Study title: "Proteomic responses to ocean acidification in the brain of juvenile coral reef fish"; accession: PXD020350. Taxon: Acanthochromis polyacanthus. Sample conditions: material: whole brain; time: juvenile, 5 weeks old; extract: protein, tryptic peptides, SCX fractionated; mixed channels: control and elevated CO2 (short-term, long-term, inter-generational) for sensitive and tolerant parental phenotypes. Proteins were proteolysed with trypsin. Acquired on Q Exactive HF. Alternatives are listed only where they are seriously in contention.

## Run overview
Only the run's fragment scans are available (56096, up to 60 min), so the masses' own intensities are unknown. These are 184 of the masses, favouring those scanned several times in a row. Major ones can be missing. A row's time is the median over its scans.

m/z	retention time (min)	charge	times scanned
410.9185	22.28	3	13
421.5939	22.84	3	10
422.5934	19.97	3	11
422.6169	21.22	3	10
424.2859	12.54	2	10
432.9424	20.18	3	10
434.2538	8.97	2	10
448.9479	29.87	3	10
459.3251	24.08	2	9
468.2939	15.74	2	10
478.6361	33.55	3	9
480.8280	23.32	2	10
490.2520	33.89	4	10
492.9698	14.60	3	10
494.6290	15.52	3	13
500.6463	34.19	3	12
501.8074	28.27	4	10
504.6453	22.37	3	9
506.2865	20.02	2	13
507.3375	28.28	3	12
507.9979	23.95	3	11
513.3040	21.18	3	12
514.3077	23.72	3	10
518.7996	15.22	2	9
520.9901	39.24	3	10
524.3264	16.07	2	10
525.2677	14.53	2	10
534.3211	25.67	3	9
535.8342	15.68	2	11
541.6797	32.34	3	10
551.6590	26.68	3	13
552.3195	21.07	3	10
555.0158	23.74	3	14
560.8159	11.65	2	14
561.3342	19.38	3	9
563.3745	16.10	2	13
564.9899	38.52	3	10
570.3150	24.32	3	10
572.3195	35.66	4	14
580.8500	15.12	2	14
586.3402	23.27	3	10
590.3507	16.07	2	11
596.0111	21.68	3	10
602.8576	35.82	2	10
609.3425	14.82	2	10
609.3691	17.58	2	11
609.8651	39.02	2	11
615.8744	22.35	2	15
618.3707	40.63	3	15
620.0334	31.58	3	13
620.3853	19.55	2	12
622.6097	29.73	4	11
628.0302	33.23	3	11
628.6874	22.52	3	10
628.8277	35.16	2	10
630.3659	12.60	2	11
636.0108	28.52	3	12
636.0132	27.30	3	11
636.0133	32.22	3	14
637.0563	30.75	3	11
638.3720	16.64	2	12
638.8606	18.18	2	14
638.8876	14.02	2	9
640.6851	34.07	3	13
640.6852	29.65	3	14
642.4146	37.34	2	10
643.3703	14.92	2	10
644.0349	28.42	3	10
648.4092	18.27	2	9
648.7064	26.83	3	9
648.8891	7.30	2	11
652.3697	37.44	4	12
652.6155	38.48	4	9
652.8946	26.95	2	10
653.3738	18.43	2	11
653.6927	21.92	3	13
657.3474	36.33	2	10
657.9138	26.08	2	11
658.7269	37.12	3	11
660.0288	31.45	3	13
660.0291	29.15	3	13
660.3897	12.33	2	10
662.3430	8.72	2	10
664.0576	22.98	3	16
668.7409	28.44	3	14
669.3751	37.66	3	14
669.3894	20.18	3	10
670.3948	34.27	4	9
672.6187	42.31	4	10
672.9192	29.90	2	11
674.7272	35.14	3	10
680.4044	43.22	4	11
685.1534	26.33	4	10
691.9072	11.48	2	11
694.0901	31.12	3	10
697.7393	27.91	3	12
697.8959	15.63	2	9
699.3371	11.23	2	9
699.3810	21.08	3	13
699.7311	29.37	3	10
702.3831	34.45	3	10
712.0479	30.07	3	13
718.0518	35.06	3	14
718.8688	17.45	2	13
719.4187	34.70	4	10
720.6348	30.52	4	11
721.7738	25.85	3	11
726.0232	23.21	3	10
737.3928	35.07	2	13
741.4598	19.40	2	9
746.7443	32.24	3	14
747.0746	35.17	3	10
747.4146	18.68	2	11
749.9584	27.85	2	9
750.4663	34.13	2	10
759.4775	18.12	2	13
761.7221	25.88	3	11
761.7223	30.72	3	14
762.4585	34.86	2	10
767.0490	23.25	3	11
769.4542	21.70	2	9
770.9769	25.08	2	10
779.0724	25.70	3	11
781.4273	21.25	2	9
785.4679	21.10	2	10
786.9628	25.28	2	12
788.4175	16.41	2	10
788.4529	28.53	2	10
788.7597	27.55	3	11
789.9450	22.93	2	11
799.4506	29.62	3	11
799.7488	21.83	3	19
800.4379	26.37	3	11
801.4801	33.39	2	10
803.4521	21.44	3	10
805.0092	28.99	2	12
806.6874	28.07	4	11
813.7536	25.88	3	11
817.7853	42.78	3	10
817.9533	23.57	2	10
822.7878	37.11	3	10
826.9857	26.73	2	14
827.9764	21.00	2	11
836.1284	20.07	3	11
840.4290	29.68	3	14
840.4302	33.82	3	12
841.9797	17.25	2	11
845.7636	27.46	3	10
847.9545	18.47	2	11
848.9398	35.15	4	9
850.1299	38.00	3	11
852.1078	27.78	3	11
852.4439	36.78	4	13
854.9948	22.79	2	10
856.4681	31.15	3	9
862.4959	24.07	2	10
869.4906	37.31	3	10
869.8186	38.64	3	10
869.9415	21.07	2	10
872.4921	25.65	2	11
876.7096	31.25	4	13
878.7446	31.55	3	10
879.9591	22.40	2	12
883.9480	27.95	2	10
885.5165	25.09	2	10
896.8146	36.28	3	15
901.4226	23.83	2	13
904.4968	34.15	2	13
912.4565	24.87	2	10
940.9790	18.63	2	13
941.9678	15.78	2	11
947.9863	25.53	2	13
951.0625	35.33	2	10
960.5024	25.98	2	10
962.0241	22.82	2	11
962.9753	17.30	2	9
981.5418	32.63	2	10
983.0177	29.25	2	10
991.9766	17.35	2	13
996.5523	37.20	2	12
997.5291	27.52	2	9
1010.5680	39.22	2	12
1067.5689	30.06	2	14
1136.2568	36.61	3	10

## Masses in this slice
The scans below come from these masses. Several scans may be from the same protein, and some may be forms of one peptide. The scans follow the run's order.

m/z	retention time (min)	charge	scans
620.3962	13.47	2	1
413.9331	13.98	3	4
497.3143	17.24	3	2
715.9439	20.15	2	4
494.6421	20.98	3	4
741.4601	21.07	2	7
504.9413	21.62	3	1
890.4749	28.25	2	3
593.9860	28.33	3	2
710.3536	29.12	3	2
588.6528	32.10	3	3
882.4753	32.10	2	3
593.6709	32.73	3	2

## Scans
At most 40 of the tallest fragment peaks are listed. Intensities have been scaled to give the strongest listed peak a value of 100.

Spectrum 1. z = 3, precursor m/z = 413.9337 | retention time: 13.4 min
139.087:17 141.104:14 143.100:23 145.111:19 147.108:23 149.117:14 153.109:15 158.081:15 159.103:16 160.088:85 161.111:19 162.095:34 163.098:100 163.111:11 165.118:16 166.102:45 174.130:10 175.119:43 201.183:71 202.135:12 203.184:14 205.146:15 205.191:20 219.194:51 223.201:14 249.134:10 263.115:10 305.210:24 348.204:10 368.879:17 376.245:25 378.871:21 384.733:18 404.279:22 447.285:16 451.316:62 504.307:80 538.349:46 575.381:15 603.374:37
Proposed sequence: (itraq8)-AAGVVSK(itraq8) [confident]
Fragment ions:
139.087 17 n/a
141.104 14 n/a
143.100 23 n/a
145.111 19 n/a
147.108 23 n/a
149.117 14 n/a
153.109 15 n/a
158.081 15 n/a
159.103 16 n/a
160.088 85 n/a
161.111 19 n/a
162.095 34 n/a
163.098 100 n/a
163.111 11 n/a
165.118 16 n/a
166.102 45 n/a
174.130 10 n/a
175.119 43 n/a
201.183 71 n/a
202.135 12 n/a
203.184 14 n/a
205.146 15 n/a
205.191 20 n/a
219.194 51 n/a
223.201 14 n/a
249.134 10 n/a
263.115 10 n/a
305.210 24 tag ion
348.204 10 n/a
368.879 17 n/a
376.245 25 b1
378.871 21 n/a
384.733 18 n/a
404.279 22 n/a
447.285 16 b2
451.316 62 y1
504.307 80 b3
538.349 46 y2
575.381 15 a4
603.374 37 b4

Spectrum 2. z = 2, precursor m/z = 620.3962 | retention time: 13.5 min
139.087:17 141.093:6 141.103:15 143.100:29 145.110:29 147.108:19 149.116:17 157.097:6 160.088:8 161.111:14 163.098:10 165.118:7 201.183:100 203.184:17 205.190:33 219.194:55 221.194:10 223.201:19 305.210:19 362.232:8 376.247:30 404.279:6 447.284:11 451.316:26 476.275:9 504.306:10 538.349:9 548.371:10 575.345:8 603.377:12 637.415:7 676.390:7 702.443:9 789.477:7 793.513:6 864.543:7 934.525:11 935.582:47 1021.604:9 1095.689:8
Same neutral mass as scan 1, in a different charge state and at about the same time. The peaks in common include that scan's b1, b2, b3, b4, y1 and y2.
Proposed sequence: (itraq8)-AAGVVSK(itraq8) [confident]
Fragment ions:
139.087 17 n/a
141.093 6 n/a
141.103 15 n/a
143.100 29 n/a
145.110 29 n/a
147.108 19 n/a
149.116 17 n/a
157.097 6 n/a
160.088 8 n/a
161.111 14 n/a
163.098 10 n/a
165.118 7 n/a
201.183 100 n/a
203.184 17 n/a
205.190 33 n/a
219.194 55 n/a
221.194 10 n/a
223.201 19 n/a
305.210 19 tag ion
362.232 8 n/a
376.247 30 b1
404.279 6 n/a
447.284 11 b2
451.316 26 y1
476.275 9 n/a
504.306 10 b3
538.349 9 y2
548.371 10 n/a
575.345 8 n/a
603.377 12 b4
637.415 7 y3
676.390 7 n/a
702.443 9 b5
789.477 7 b6
793.513 6 y5
864.543 7 y6
934.525 11 n/a
935.582 47 n/a
1021.604 9 n/a
1095.689 8 n/a

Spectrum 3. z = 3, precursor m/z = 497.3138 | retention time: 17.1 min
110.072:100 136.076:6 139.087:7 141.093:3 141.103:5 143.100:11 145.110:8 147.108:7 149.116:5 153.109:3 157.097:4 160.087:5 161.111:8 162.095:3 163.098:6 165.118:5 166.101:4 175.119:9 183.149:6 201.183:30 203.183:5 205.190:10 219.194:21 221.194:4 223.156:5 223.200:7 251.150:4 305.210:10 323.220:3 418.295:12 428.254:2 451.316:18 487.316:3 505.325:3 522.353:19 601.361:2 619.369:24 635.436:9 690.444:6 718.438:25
Proposed sequence: (itraq8)-LSNVHLAK(itraq8) [confident]
Fragment ions:
110.072 100 immonium H
136.076 6 n/a
139.087 7 n/a
141.093 3 n/a
141.103 5 n/a
143.100 11 n/a
145.110 8 n/a
147.108 7 n/a
149.116 5 n/a
153.109 3 n/a
157.097 4 n/a
160.087 5 n/a
161.111 8 n/a
162.095 3 n/a
163.098 6 n/a
165.118 5 n/a
166.101 4 n/a
175.119 9 n/a
183.149 6 n/a
201.183 30 n/a
203.183 5 n/a
205.190 10 n/a
219.194 21 n/a
221.194 4 n/a
223.156 5 HL-CO internal
223.200 7 n/a
251.150 4 HL internal
305.210 10 tag ion
323.220 3 n/a
418.295 12 b1
428.254 2 b5²⁺
451.316 18 y1
487.316 3 b2-H2O
505.325 3 b2
522.353 19 y2
601.361 2 b3-H2O
619.369 24 b3
635.436 9 y3
690.444 6 a4
718.438 25 b4

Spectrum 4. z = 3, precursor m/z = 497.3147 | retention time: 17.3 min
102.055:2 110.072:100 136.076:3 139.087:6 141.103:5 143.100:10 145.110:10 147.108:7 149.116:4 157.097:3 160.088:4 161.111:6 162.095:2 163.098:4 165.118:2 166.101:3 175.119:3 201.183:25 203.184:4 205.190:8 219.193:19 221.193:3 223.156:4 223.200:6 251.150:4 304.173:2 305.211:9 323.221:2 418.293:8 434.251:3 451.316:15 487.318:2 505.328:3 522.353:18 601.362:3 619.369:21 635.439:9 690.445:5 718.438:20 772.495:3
The same precursor as scan 3 and at about the same time. The peaks in common include scan 3's b1, b2, b3, b4, y1, y2 and y3.
Proposed sequence: (itraq8)-LSNVHLAK(itraq8) [confident]
Fragment ions:
102.055 2 n/a
110.072 100 immonium H
136.076 3 n/a
139.087 6 n/a
141.103 5 n/a
143.100 10 n/a
145.110 10 n/a
147.108 7 n/a
149.116 4 n/a
157.097 3 n/a
160.088 4 n/a
161.111 6 n/a
162.095 2 n/a
163.098 4 n/a
165.118 2 n/a
166.101 3 n/a
175.119 3 n/a
201.183 25 n/a
203.184 4 n/a
205.190 8 n/a
219.193 19 n/a
221.193 3 n/a
223.156 4 HL-CO internal
223.200 6 n/a
251.150 4 HL internal
304.173 2 n/a
305.211 9 tag ion
323.221 2 n/a
418.293 8 b1
434.251 3 n/a
451.316 15 y1
487.318 2 b2-H2O
505.328 3 b2
522.353 18 y2
601.362 3 b3-H2O
619.369 21 b3
635.439 9 y3
690.445 5 a4
718.438 20 b4
772.495 3 y4

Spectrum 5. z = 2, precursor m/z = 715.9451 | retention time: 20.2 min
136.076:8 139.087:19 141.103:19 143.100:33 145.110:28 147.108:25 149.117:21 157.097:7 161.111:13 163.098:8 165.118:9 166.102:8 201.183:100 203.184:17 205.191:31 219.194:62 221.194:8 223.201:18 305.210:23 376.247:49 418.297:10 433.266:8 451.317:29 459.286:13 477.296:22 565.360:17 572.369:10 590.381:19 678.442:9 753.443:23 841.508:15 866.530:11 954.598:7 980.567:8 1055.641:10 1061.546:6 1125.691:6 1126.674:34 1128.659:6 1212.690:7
Proposed sequence: (itraq8)-ATIYINK(itraq8) [confident]
Fragment ions:
136.076 8 immonium Y
139.087 19 n/a
141.103 19 n/a
143.100 33 n/a
145.110 28 n/a
147.108 25 n/a
149.117 21 n/a
157.097 7 n/a
161.111 13 n/a
163.098 8 n/a
165.118 9 n/a
166.102 8 n/a
201.183 100 n/a
203.184 17 n/a
205.191 31 n/a
219.194 62 n/a
221.194 8 n/a
223.201 18 n/a
305.210 23 tag ion
376.247 49 b1
418.297 10 n/a
433.266 8 n/a
451.317 29 y1
459.286 13 b2-H2O
477.296 22 b2
565.360 17 y2
572.369 10 b3-H2O
590.381 19 b3
678.442 9 y3
753.443 23 b4
841.508 15 y4
866.530 11 b5
954.598 7 y5
980.567 8 b6
1055.641 10 y6
1061.546 6 n/a
1125.691 6 n/a
1126.674 34 n/a
1128.659 6 n/a
1212.690 7 n/a

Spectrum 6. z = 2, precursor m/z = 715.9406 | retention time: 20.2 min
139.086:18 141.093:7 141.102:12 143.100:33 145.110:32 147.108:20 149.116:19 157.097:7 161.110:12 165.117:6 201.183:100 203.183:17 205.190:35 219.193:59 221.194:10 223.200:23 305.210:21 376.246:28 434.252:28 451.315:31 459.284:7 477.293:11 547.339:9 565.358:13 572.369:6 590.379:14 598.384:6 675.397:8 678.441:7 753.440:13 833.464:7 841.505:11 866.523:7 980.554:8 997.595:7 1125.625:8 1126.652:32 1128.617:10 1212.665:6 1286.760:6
Same precursor as scan 5 and at about the same time. Recurring here: scan 5's b2, b3, b4, b5, y1, y2, y3 and y4.
Proposed sequence: (itraq8)-ATIYINK(itraq8) [confident]
Fragment ions:
139.086 18 n/a
141.093 7 n/a
141.102 12 n/a
143.100 33 n/a
145.110 32 n/a
147.108 20 n/a
149.116 19 n/a
157.097 7 n/a
161.110 12 n/a
165.117 6 n/a
201.183 100 n/a
203.183 17 n/a
205.190 35 n/a
219.193 59 n/a
221.194 10 n/a
223.200 23 n/a
305.210 21 tag ion
376.246 28 b1
434.252 28 n/a
451.315 31 y1
459.284 7 b2-H2O
477.293 11 b2
547.339 9 n/a
565.358 13 y2
572.369 6 b3-H2O
590.379 14 b3
598.384 6 n/a
675.397 8 n/a
678.441 7 y3
753.440 13 b4
833.464 7 n/a
841.505 11 y4
866.523 7 b5
980.554 8 n/a
997.595 7 n/a
1125.625 8 n/a
1126.652 32 n/a
1128.617 10 n/a
1212.665 6 n/a
1286.760 6 n/a

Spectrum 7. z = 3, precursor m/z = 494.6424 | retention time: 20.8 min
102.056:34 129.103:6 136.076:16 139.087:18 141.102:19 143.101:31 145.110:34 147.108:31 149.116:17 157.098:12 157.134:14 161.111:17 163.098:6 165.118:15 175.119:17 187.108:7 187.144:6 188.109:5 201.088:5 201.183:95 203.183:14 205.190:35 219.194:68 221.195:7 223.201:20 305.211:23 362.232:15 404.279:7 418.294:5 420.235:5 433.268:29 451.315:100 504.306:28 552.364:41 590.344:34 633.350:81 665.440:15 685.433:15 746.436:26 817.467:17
Proposed sequence: (itraq8)-GAAELALTK(itraq8) [confident]
Fragment ions:
102.056 34 immonium E
129.103 6 n/a
136.076 16 n/a
139.087 18 n/a
141.102 19 n/a
143.101 31 n/a
145.110 34 n/a
147.108 31 n/a
149.116 17 n/a
157.098 12 n/a
157.134 14 n/a
161.111 17 n/a
163.098 6 n/a
165.118 15 n/a
175.119 17 n/a
187.108 7 n/a
187.144 6 n/a
188.109 5 n/a
201.088 5 n/a
201.183 95 n/a
203.183 14 n/a
205.190 35 n/a
219.194 68 n/a
221.195 7 n/a
223.201 20 n/a
305.211 23 tag ion
362.232 15 b1
404.279 7 n/a
418.294 5 n/a
420.235 5 n/a
433.268 29 b2
451.315 100 y1
504.306 28 b3
552.364 41 y2
590.344 34 n/a
633.350 81 b4
665.440 15 y3
685.433 15 n/a
746.436 26 b5
817.467 17 b6

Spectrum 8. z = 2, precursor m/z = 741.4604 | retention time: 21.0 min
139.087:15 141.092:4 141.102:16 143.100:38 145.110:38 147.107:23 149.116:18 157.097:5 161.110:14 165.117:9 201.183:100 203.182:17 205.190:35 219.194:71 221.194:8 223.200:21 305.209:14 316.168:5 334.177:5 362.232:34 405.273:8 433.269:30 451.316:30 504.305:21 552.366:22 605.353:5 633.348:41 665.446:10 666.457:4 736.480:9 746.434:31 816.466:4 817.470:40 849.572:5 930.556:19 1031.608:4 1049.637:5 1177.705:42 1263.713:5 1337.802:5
Same neutral mass as scan 7, in a different charge state and at about the same time. Recurring here: that scan's b2, b3, b4, b5, b6, y1, y2 and y3.
Proposed sequence: (itraq8)-GAAELALTK(itraq8) [confident]
Fragment ions:
139.087 15 n/a
141.092 4 n/a
141.102 16 n/a
143.100 38 n/a
145.110 38 n/a
147.107 23 n/a
149.116 18 n/a
157.097 5 n/a
161.110 14 n/a
165.117 9 n/a
201.183 100 n/a
203.182 17 n/a
205.190 35 n/a
219.194 71 n/a
221.194 8 n/a
223.200 21 n/a
305.209 14 tag ion
316.168 5 n/a
334.177 5 n/a
362.232 34 b1
405.273 8 a2
433.269 30 b2
451.316 30 y1
504.305 21 b3
552.366 22 y2
605.353 5 a4
633.348 41 b4
665.446 10 y3
666.457 4 n/a
736.480 9 y4
746.434 31 b5
816.466 4 n/a
817.470 40 b6
849.572 5 y5
930.556 19 b7
1031.608 4 b8
1049.637 5 y7
1177.705 42 n/a
1263.713 5 n/a
1337.802 5 n/a

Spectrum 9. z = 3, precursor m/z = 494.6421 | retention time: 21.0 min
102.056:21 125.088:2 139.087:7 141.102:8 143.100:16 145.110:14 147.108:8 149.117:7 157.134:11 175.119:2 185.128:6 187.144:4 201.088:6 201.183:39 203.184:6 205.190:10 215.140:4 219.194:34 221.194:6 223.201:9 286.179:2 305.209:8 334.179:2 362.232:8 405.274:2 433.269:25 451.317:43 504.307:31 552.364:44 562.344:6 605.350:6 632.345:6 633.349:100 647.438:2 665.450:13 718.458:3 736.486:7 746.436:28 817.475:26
Same precursor as scan 7 and at about the same time. The peaks in common include that scan's b2, b3, b4, b5, b6, y1, y2 and y3.
Proposed sequence: (itraq8)-GAAELALTK(itraq8) [confident]
Fragment ions:
102.056 21 immonium E
125.088 2 n/a
139.087 7 n/a
141.102 8 n/a
143.100 16 n/a
145.110 14 n/a
147.108 8 n/a
149.117 7 n/a
157.134 11 LA-CO internal
175.119 2 n/a
185.128 6 LA internal
187.144 4 LT-CO internal
201.088 6 AE internal
201.183 39 n/a
203.184 6 n/a
205.190 10 n/a
215.140 4 LT internal
219.194 34 n/a
221.194 6 n/a
223.201 9 n/a
286.179 2 n/a
305.209 8 tag ion
334.179 2 n/a
362.232 8 b1
405.274 2 a2
433.269 25 b2
451.317 43 y1
504.307 31 b3
552.364 44 y2
562.344 6 n/a
605.350 6 a4
632.345 6 n/a
633.349 100 b4
647.438 2 y3-H2O
665.450 13 y3
718.458 3 n/a
736.486 7 y4
746.436 28 b5
817.475 26 b6

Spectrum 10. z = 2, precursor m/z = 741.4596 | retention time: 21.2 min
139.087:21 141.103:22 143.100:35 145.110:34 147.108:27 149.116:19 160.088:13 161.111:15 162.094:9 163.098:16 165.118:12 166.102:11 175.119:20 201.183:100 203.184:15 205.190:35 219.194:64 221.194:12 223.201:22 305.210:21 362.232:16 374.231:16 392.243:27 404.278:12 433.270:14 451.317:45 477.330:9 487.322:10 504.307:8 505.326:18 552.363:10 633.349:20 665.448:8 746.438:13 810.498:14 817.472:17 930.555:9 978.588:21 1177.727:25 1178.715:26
The same neutral mass as scan 9, in a different charge state and at about the same time. Shared peaks include scan 9's b2, b3, b4, b5, b6, y1, y2 and y3.
Proposed sequence: (itraq8)-GAAELALTK(itraq8) [confident]
Fragment ions:
139.087 21 n/a
141.103 22 n/a
143.100 35 n/a
145.110 34 n/a
147.108 27 n/a
149.116 19 n/a
160.088 13 n/a
161.111 15 n/a
162.094 9 n/a
163.098 16 n/a
165.118 12 n/a
166.102 11 n/a
175.119 20 n/a
201.183 100 n/a
203.184 15 n/a
205.190 35 n/a
219.194 64 n/a
221.194 12 n/a
223.201 22 n/a
305.210 21 tag ion
362.232 16 b1
374.231 16 n/a
392.243 27 n/a
404.278 12 n/a
433.270 14 b2
451.317 45 y1
477.330 9 n/a
487.322 10 n/a
504.307 8 b3
505.326 18 n/a
552.363 10 y2
633.349 20 b4
665.448 8 y3
746.438 13 b5
810.498 14 n/a
817.472 17 b6
930.555 9 b7
978.588 21 n/a
1177.727 25 n/a
1178.715 26 n/a

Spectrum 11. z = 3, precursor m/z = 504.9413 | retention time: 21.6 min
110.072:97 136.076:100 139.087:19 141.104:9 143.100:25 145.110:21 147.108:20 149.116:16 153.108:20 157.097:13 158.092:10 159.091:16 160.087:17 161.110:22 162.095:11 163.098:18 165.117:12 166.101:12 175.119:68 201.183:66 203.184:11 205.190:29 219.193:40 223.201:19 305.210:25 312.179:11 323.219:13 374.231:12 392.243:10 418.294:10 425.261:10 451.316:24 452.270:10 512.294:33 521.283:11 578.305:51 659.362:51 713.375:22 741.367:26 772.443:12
Proposed sequence: (itraq8)-SEGYIFSLHR [confident]
Fragment ions:
110.072 97 immonium H
136.076 100 immonium Y
139.087 19 n/a
141.104 9 n/a
143.100 25 n/a
145.110 21 n/a
147.108 20 n/a
149.116 16 n/a
153.108 20 n/a
157.097 13 n/a
158.092 10 y1-NH3
159.091 16 n/a
160.087 17 n/a
161.110 22 n/a
162.095 11 n/a
163.098 18 n/a
165.117 12 n/a
166.101 12 n/a
175.119 68 y1
201.183 66 n/a
203.184 11 n/a
205.190 29 n/a
219.193 40 n/a
223.201 19 n/a
305.210 25 tag ion
312.179 11 y2
323.219 13 n/a
374.231 12 n/a
392.243 10 b1
418.294 10 n/a
425.261 10 y3
451.316 24 n/a
452.270 10 n/a
512.294 33 y4
521.283 11 b2
578.305 51 b3
659.362 51 y5
713.375 22 a4
741.367 26 b4
772.443 12 y6

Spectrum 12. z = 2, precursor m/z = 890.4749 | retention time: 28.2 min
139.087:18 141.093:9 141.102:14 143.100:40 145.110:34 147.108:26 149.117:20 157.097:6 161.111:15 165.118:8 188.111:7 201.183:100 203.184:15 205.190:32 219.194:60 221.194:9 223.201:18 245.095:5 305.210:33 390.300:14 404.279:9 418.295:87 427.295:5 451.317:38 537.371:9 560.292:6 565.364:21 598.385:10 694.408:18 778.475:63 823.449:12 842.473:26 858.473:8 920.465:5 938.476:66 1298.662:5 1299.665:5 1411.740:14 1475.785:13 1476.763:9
Proposed sequence: (itraq8)-LFEEDPM(ox)FK(itraq8) [confident]
Fragment ions:
139.087 18 n/a
141.093 9 n/a
141.102 14 n/a
143.100 40 n/a
145.110 34 n/a
147.108 26 n/a
149.117 20 n/a
157.097 6 n/a
161.111 15 n/a
165.118 8 n/a
188.111 7 n/a
201.183 100 n/a
203.184 15 n/a
205.190 32 n/a
219.194 60 n/a
221.194 9 n/a
223.201 18 n/a
245.095 5 n/a
305.210 33 tag ion
390.300 14 a1
404.279 9 n/a
418.295 87 b1
427.295 5 n/a
451.317 38 y1
537.371 9 a2
560.292 6 n/a
565.364 21 b2
598.385 10 y2
694.408 18 b3
778.475 63 y4-CH4SO
823.449 12 b4
842.473 26 y4
858.473 8 prec-CH4SO²⁺
920.465 5 b5-H2O
938.476 66 b5
1298.662 5 y8-CH4SO
1299.665 5 y8-CH4SO+i
1411.740 14 n/a
1475.785 13 n/a
1476.763 9 n/a

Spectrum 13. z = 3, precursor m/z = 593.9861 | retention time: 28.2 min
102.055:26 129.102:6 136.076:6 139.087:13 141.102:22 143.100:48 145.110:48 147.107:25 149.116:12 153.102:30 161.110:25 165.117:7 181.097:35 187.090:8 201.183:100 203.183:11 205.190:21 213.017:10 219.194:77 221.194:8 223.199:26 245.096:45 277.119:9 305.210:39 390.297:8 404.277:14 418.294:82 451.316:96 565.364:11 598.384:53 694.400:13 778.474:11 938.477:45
Same neutral mass as scan 12, at another charge and at about the same time. Shared peaks include scan 12's b1, b2, b3, b5, y1 and y2.
Proposed sequence: (itraq8)-LFEEDPM(ox)FK(itraq8) [confident]
Fragment ions:
102.055 26 immonium E
129.102 6 n/a
136.076 6 n/a
139.087 13 n/a
141.102 22 n/a
143.100 48 n/a
145.110 48 n/a
147.107 25 n/a
149.116 12 n/a
153.102 30 n/a
161.110 25 n/a
165.117 7 n/a
181.097 35 n/a
187.090 8 n/a
201.183 100 n/a
203.183 11 n/a
205.190 21 n/a
213.017 10 n/a
219.194 77 n/a
221.194 8 n/a
223.199 26 n/a
245.096 45 n/a
277.119 9 n/a
305.210 39 tag ion
390.297 8 a1
404.277 14 n/a
418.294 82 b1
451.316 96 y1
565.364 11 b2
598.384 53 y2
694.400 13 b3
778.474 11 y4-CH4SO
938.477 45 b5

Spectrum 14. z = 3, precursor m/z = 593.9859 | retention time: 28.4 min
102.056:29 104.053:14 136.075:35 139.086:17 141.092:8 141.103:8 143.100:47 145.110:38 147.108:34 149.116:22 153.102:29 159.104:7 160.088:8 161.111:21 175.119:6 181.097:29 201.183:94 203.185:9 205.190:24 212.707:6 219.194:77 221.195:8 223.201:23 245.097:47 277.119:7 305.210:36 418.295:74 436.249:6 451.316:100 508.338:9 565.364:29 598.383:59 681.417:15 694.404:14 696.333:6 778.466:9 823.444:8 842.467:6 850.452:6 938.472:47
Same precursor as scan 13 and at about the same time. The peaks in common include scan 13's b1, b2, b3, b5, y1 and y2.
Proposed sequence: (itraq8)-LFEEDPM(ox)FK(itraq8) [confident]
Fragment ions:
102.056 29 immonium E
104.053 14 immonium M
136.075 35 n/a
139.086 17 n/a
141.092 8 n/a
141.103 8 n/a
143.100 47 n/a
145.110 38 n/a
147.108 34 n/a
149.116 22 n/a
153.102 29 n/a
159.104 7 n/a
160.088 8 n/a
161.111 21 n/a
175.119 6 n/a
181.097 29 n/a
201.183 94 n/a
203.185 9 n/a
205.190 24 n/a
212.707 6 n/a
219.194 77 n/a
221.195 8 n/a
223.201 23 n/a
245.097 47 n/a
277.119 7 n/a
305.210 36 tag ion
418.295 74 b1
436.249 6 n/a
451.316 100 y1
508.338 9 n/a
565.364 29 b2
598.383 59 y2
681.417 15 y3-CH4SO
694.404 14 b3
696.333 6 n/a
778.466 9 n/a
823.444 8 b4
842.467 6 y4
850.452 6 n/a
938.472 47 b5

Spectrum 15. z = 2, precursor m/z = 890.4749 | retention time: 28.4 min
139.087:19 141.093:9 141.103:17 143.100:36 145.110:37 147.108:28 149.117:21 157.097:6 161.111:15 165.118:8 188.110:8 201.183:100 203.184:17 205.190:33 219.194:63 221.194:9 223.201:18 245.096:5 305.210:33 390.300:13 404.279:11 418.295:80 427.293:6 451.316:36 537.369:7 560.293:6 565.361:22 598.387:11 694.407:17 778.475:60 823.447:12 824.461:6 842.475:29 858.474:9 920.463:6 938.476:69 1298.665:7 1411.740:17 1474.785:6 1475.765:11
The same precursor as scan 12 and at about the same time. The peaks in common include that scan's b1, b2, b3, b4, b5, y1, y2 and y4.
Proposed sequence: (itraq8)-LFEEDPM(ox)FK(itraq8) [confident]
Fragment ions:
139.087 19 n/a
141.093 9 n/a
141.103 17 n/a
143.100 36 n/a
145.110 37 n/a
147.108 28 n/a
149.117 21 n/a
157.097 6 n/a
161.111 15 n/a
165.118 8 n/a
188.110 8 n/a
201.183 100 n/a
203.184 17 n/a
205.190 33 n/a
219.194 63 n/a
221.194 9 n/a
223.201 18 n/a
245.096 5 n/a
305.210 33 tag ion
390.300 13 a1
404.279 11 n/a
418.295 80 b1
427.293 6 n/a
451.316 36 y1
537.369 7 a2
560.293 6 n/a
565.361 22 b2
598.387 11 y2
694.407 17 b3
778.475 60 y4-CH4SO
823.447 12 b4
824.461 6 y4-H2O
842.475 29 y4
858.474 9 prec-CH4SO²⁺
920.463 6 b5-H2O
938.476 69 b5
1298.665 7 n/a
1411.740 17 n/a
1474.785 6 n/a
1475.765 11 n/a

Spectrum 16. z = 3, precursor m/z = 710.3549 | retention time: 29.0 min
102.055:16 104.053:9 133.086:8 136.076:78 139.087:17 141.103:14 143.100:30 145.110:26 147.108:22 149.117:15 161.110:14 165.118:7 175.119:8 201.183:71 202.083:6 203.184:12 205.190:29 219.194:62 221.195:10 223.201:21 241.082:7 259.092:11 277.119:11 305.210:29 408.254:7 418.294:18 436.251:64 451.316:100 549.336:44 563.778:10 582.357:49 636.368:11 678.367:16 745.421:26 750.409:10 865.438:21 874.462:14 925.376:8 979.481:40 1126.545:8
Proposed sequence: (itraq8)-MISNDNFEEYMK(itraq8) [confident]
Fragment ions:
102.055 16 immonium E
104.053 9 immonium M
133.086 8 n/a
136.076 78 immonium Y
139.087 17 n/a
141.103 14 n/a
143.100 30 n/a
145.110 26 n/a
147.108 22 n/a
149.117 15 n/a
161.110 14 n/a
165.118 7 n/a
175.119 8 n/a
201.183 71 n/a
202.083 6 SN internal
203.184 12 n/a
205.190 29 n/a
219.194 62 n/a
221.195 10 n/a
223.201 21 n/a
241.082 7 EE-H2O internal
259.092 11 EE internal
277.119 11 FE internal
305.210 29 tag ion
408.254 7 a1
418.294 18 n/a
436.251 64 b1
451.316 100 y1
549.336 44 b2
563.778 10 n/a
582.357 49 y2
636.368 11 b3
678.367 16 n/a
745.421 26 y3
750.409 10 b4
865.438 21 b5
874.462 14 y4
925.376 8 n/a
979.481 40 b6
1126.545 8 b7

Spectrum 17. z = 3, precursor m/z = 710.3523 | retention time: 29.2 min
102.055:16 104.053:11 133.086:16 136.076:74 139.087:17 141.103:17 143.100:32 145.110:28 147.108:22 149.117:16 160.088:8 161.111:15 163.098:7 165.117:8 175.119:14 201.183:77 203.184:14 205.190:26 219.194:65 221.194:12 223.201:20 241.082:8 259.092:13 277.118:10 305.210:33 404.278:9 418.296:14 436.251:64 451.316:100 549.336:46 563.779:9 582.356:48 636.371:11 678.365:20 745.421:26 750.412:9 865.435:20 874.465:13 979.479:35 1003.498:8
The same precursor as scan 16 and at about the same time. Recurring here: scan 16's b3, b4, b5, b6, y1, y2, y3 and y4.
Proposed sequence: (itraq8)-MISNDNFEEYMK(itraq8) [confident]
Fragment ions:
102.055 16 immonium E
104.053 11 immonium M
133.086 16 n/a
136.076 74 immonium Y
139.087 17 n/a
141.103 17 n/a
143.100 32 n/a
145.110 28 n/a
147.108 22 n/a
149.117 16 n/a
160.088 8 n/a
161.111 15 n/a
163.098 7 n/a
165.117 8 n/a
175.119 14 n/a
201.183 77 n/a
203.184 14 n/a
205.190 26 n/a
219.194 65 n/a
221.194 12 n/a
223.201 20 n/a
241.082 8 EE-H2O internal
259.092 13 EE internal
277.118 10 FE internal
305.210 33 tag ion
404.278 9 n/a
418.296 14 n/a
436.251 64 b1
451.316 100 y1
549.336 46 b2
563.779 9 n/a
582.356 48 y2
636.371 11 b3
678.365 20 n/a
745.421 26 y3
750.412 9 b4
865.435 20 b5
874.465 13 y4
979.479 35 b6
1003.498 8 y5

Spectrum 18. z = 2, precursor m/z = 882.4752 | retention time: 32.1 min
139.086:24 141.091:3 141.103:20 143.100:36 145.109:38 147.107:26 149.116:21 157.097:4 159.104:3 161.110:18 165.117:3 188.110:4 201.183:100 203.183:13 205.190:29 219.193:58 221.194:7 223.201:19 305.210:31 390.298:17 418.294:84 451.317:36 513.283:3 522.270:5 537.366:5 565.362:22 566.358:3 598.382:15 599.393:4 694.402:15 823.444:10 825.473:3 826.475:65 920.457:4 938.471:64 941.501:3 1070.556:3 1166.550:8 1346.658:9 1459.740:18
Compared with scan 12, this peptide measures about 16.00 Da lighter. Shared peaks include that scan's b1, b2, b3, b4, b5, y1 and y2. Moved by the same mass: scan 12's y4 to 826.48.
Proposed sequence: (itraq8)-LFEEDPMFK(itraq8) [confident]
Fragment ions:
139.086 24 n/a
141.091 3 n/a
141.103 20 n/a
143.100 36 n/a
145.109 38 n/a
147.107 26 n/a
149.116 21 n/a
157.097 4 n/a
159.104 3 n/a
161.110 18 n/a
165.117 3 n/a
188.110 4 n/a
201.183 100 n/a
203.183 13 n/a
205.190 29 n/a
219.193 58 n/a
221.194 7 n/a
223.201 19 n/a
305.210 31 tag ion
390.298 17 a1
418.294 84 b1
451.317 36 y1
513.283 3 n/a
522.270 5 n/a
537.366 5 a2
565.362 22 b2
566.358 3 n/a
598.382 15 y2
599.393 4 n/a
694.402 15 b3
823.444 10 b4
825.473 3 n/a
826.475 65 y4
920.457 4 b5-H2O
938.471 64 b5
941.501 3 y5
1070.556 3 n/a
1166.550 8 n/a
1346.658 9 y8
1459.740 18 n/a

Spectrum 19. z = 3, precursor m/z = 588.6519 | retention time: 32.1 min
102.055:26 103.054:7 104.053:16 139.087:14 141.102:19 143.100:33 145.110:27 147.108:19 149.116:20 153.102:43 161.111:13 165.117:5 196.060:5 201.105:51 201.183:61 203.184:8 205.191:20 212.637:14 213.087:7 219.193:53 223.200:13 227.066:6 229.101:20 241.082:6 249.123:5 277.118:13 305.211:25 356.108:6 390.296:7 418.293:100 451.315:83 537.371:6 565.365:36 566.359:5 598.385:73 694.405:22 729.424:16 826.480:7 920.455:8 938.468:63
Same neutral mass as scan 18, at another charge and at about the same time. The peaks in common include that scan's b1, b2, b3, b5, y1, y2 and y4.
Proposed sequence: (itraq8)-LFEEDPMFK(itraq8) [confident]
Fragment ions:
102.055 26 immonium E
103.054 7 n/a
104.053 16 immonium M
139.087 14 n/a
141.102 19 n/a
143.100 33 n/a
145.110 27 n/a
147.108 19 n/a
149.116 20 n/a
153.102 43 n/a
161.111 13 n/a
165.117 5 n/a
196.060 5 n/a
201.105 51 PM-CO internal
201.183 61 n/a
203.184 8 n/a
205.191 20 n/a
212.637 14 n/a
213.087 7 DP internal
219.193 53 n/a
223.200 13 n/a
227.066 6 n/a
229.101 20 PM internal
241.082 6 n/a
249.123 5 FE-CO internal
277.118 13 FE internal
305.211 25 tag ion
356.108 6 n/a
390.296 7 a1
418.293 100 b1
451.315 83 y1
537.371 6 a2
565.365 36 b2
566.359 5 n/a
598.385 73 y2
694.405 22 b3
729.424 16 y3
826.480 7 y4
920.455 8 b5-H2O
938.468 63 b5

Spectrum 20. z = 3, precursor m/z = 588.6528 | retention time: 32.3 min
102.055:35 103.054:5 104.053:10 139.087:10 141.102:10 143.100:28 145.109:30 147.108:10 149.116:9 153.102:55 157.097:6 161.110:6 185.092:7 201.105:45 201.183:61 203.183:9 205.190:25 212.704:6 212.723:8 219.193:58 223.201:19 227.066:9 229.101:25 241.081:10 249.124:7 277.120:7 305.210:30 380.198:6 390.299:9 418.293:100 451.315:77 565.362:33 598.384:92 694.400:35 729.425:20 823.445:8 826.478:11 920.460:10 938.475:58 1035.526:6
Same neutral mass as scan 18, in a different charge state and at about the same time. The peaks in common include that scan's b1, b2, b3, b4, b5, y1, y2 and y4.
Proposed sequence: (itraq8)-LFEEDPMFK(itraq8) [confident]
Fragment ions:
102.055 35 immonium E
103.054 5 n/a
104.053 10 immonium M
139.087 10 n/a
141.102 10 n/a
143.100 28 n/a
145.109 30 n/a
147.108 10 n/a
149.116 9 n/a
153.102 55 n/a
157.097 6 n/a
161.110 6 n/a
185.092 7 n/a
201.105 45 PM-CO internal
201.183 61 n/a
203.183 9 n/a
205.190 25 n/a
212.704 6 n/a
212.723 8 n/a
219.193 58 n/a
223.201 19 n/a
227.066 9 n/a
229.101 25 PM internal
241.081 10 n/a
249.124 7 n/a
277.120 7 n/a
305.210 30 tag ion
380.198 6 n/a
390.299 9 a1
418.293 100 b1
451.315 77 y1
565.362 33 b2
598.384 92 y2
694.400 35 b3
729.425 20 y3
823.445 8 b4
826.478 11 y4
920.460 10 b5-H2O
938.475 58 b5
1035.526 6 b6

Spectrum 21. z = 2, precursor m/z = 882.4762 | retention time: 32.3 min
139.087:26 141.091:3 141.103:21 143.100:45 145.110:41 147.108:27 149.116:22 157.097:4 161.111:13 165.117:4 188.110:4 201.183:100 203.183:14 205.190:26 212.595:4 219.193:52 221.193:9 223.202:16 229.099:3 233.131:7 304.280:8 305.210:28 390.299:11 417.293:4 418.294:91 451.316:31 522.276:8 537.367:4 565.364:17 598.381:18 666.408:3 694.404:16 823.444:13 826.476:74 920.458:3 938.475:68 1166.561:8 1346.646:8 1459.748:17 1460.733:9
Same neutral mass as scan 20, at another charge and at about the same time. Recurring here: scan 20's b1, b2, b3, b4, b5, y1, y2 and y4.
Proposed sequence: (itraq8)-LFEEDPMFK(itraq8) [confident]
Fragment ions:
139.087 26 n/a
141.091 3 n/a
141.103 21 n/a
143.100 45 n/a
145.110 41 n/a
147.108 27 n/a
149.116 22 n/a
157.097 4 n/a
161.111 13 n/a
165.117 4 n/a
188.110 4 n/a
201.183 100 n/a
203.183 14 n/a
205.190 26 n/a
212.595 4 n/a
219.193 52 n/a
221.193 9 n/a
223.202 16 n/a
229.099 3 PM internal
233.131 7 n/a
304.280 8 n/a
305.210 28 tag ion
390.299 11 a1
417.293 4 n/a
418.294 91 b1
451.316 31 y1
522.276 8 n/a
537.367 4 a2
565.364 17 b2
598.381 18 y2
666.408 3 a3
694.404 16 b3
823.444 13 b4
826.476 74 y4
920.458 3 b5-H2O
938.475 68 b5
1166.561 8 b7
1346.646 8 y8
1459.748 17 n/a
1460.733 9 n/a

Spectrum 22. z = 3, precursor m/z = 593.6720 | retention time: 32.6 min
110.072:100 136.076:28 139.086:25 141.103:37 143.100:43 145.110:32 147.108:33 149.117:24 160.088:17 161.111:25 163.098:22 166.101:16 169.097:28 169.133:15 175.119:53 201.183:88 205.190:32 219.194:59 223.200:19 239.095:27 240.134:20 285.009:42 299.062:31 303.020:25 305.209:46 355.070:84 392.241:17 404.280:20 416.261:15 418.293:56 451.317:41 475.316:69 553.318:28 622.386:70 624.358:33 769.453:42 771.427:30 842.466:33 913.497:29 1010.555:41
Proposed sequence: (itraq8)-IGFFPAAFAHQLR [confident]
Fragment ions:
110.072 100 immonium H
136.076 28 n/a
139.086 25 n/a
141.103 37 PA-CO internal
143.100 43 n/a
145.110 32 n/a
147.108 33 n/a
149.117 24 n/a
160.088 17 n/a
161.111 25 n/a
163.098 22 n/a
166.101 16 n/a
169.097 28 PA internal
169.133 15 n/a
175.119 53 y1
201.183 88 n/a
205.190 32 n/a
219.194 59 n/a
223.200 19 n/a
239.095 27 n/a
240.134 20 PAA internal
285.009 42 n/a
299.062 31 n/a
303.020 25 n/a
305.209 46 n/a
355.070 84 n/a
392.241 17 n/a
404.280 20 n/a
416.261 15 y3
418.293 56 b1
451.317 41 n/a
475.316 69 b2
553.318 28 y4
622.386 70 b3
624.358 33 y5
769.453 42 b4
771.427 30 y6
842.466 33 y7
913.497 29 y8
1010.555 41 y9

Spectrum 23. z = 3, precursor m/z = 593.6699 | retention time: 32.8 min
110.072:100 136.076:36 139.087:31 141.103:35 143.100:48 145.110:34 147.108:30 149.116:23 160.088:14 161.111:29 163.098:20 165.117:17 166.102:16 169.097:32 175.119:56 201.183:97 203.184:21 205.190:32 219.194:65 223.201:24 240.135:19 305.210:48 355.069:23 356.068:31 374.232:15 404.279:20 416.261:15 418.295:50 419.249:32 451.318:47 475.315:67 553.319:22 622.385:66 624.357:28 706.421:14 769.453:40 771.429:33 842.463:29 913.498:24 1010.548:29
The same precursor as scan 22 and at about the same time. Recurring here: that scan's y1, y3, y4, y5, y6, y7, y8 and y9.
Proposed sequence: (itraq8)-IGFFPAAFAHQLR [confident]
Fragment ions:
110.072 100 immonium H
136.076 36 n/a
139.087 31 n/a
141.103 35 n/a
143.100 48 n/a
145.110 34 n/a
147.108 30 n/a
149.116 23 n/a
160.088 14 n/a
161.111 29 n/a
163.098 20 n/a
165.117 17 n/a
166.102 16 n/a
169.097 32 n/a
175.119 56 y1
201.183 97 n/a
203.184 21 n/a
205.190 32 n/a
219.194 65 n/a
223.201 24 n/a
240.135 19 PAA internal
305.210 48 tag ion
355.069 23 n/a
356.068 31 n/a
374.232 15 n/a
404.279 20 n/a
416.261 15 y3
418.295 50 b1
419.249 32 n/a
451.318 47 n/a
475.315 67 b2
553.319 22 y4
622.385 66 b3
624.357 28 y5
706.421 14 n/a
769.453 40 b4
771.429 33 y6
842.463 29 y7
913.498 24 y8
1010.548 29 y9

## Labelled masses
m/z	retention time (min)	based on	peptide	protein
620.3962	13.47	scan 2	(itraq8)-AAGVVSK(itraq8)	Cellular retinoic acid-binding protein 1 (A0A3Q1F107)
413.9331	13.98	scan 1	(itraq8)-AAGVVSK(itraq8)	Cellular retinoic acid-binding protein 1 (A0A3Q1F107)
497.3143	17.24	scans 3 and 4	(itraq8)-LSNVHLAK(itraq8)	Fetuin B (A0A3Q1EAE6)
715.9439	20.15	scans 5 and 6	(itraq8)-ATIYINK(itraq8)	Fetuin B (A0A3Q1EAE6)
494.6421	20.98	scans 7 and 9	(itraq8)-GAAELALTK(itraq8)	Fetuin B (A0A3Q1EAE6)
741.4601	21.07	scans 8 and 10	(itraq8)-GAAELALTK(itraq8)	Fetuin B (A0A3Q1EAE6)
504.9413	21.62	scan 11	(itraq8)-SEGYIFSLHR	Fetuin B (A0A3Q1EAE6)
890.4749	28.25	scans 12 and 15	(itraq8)-LFEEDPM(ox)FK(itraq8)	Fetuin B (A0A3Q1EAE6)
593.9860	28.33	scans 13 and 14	(itraq8)-LFEEDPM(ox)FK(itraq8)	Fetuin B (A0A3Q1EAE6)
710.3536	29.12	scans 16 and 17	(itraq8)-MISNDNFEEYMK(itraq8)	Cellular retinoic acid-binding protein 1 (A0A3Q1F107)
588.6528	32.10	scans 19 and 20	(itraq8)-LFEEDPMFK(itraq8)	Fetuin B (A0A3Q1EAE6)
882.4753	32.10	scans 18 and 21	(itraq8)-LFEEDPMFK(itraq8)	Fetuin B (A0A3Q1EAE6)
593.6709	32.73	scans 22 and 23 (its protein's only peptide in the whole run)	(itraq8)-IGFFPAAFAHQLR	SH3 and cysteine rich domain (A0A3Q1GE42) (rests on one peptide)

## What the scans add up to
- Scans 1, 2, 16 and 17: 2 peptides of Cellular retinoic acid-binding protein 1 (A0A3Q1F107). These scans cover residues 11-22 and 122-128 of its 134 residues.
- Scans 3, 4, 5, 6, 7, 8, 9, 10, 11, 12, 13, 14, 15, 18, 19, 20 and 21: 5 peptides of Fetuin B (A0A3Q1EAE6). These scans cover residues 38-46, 52-69, 115-121 and 427-435 of its 438 residues.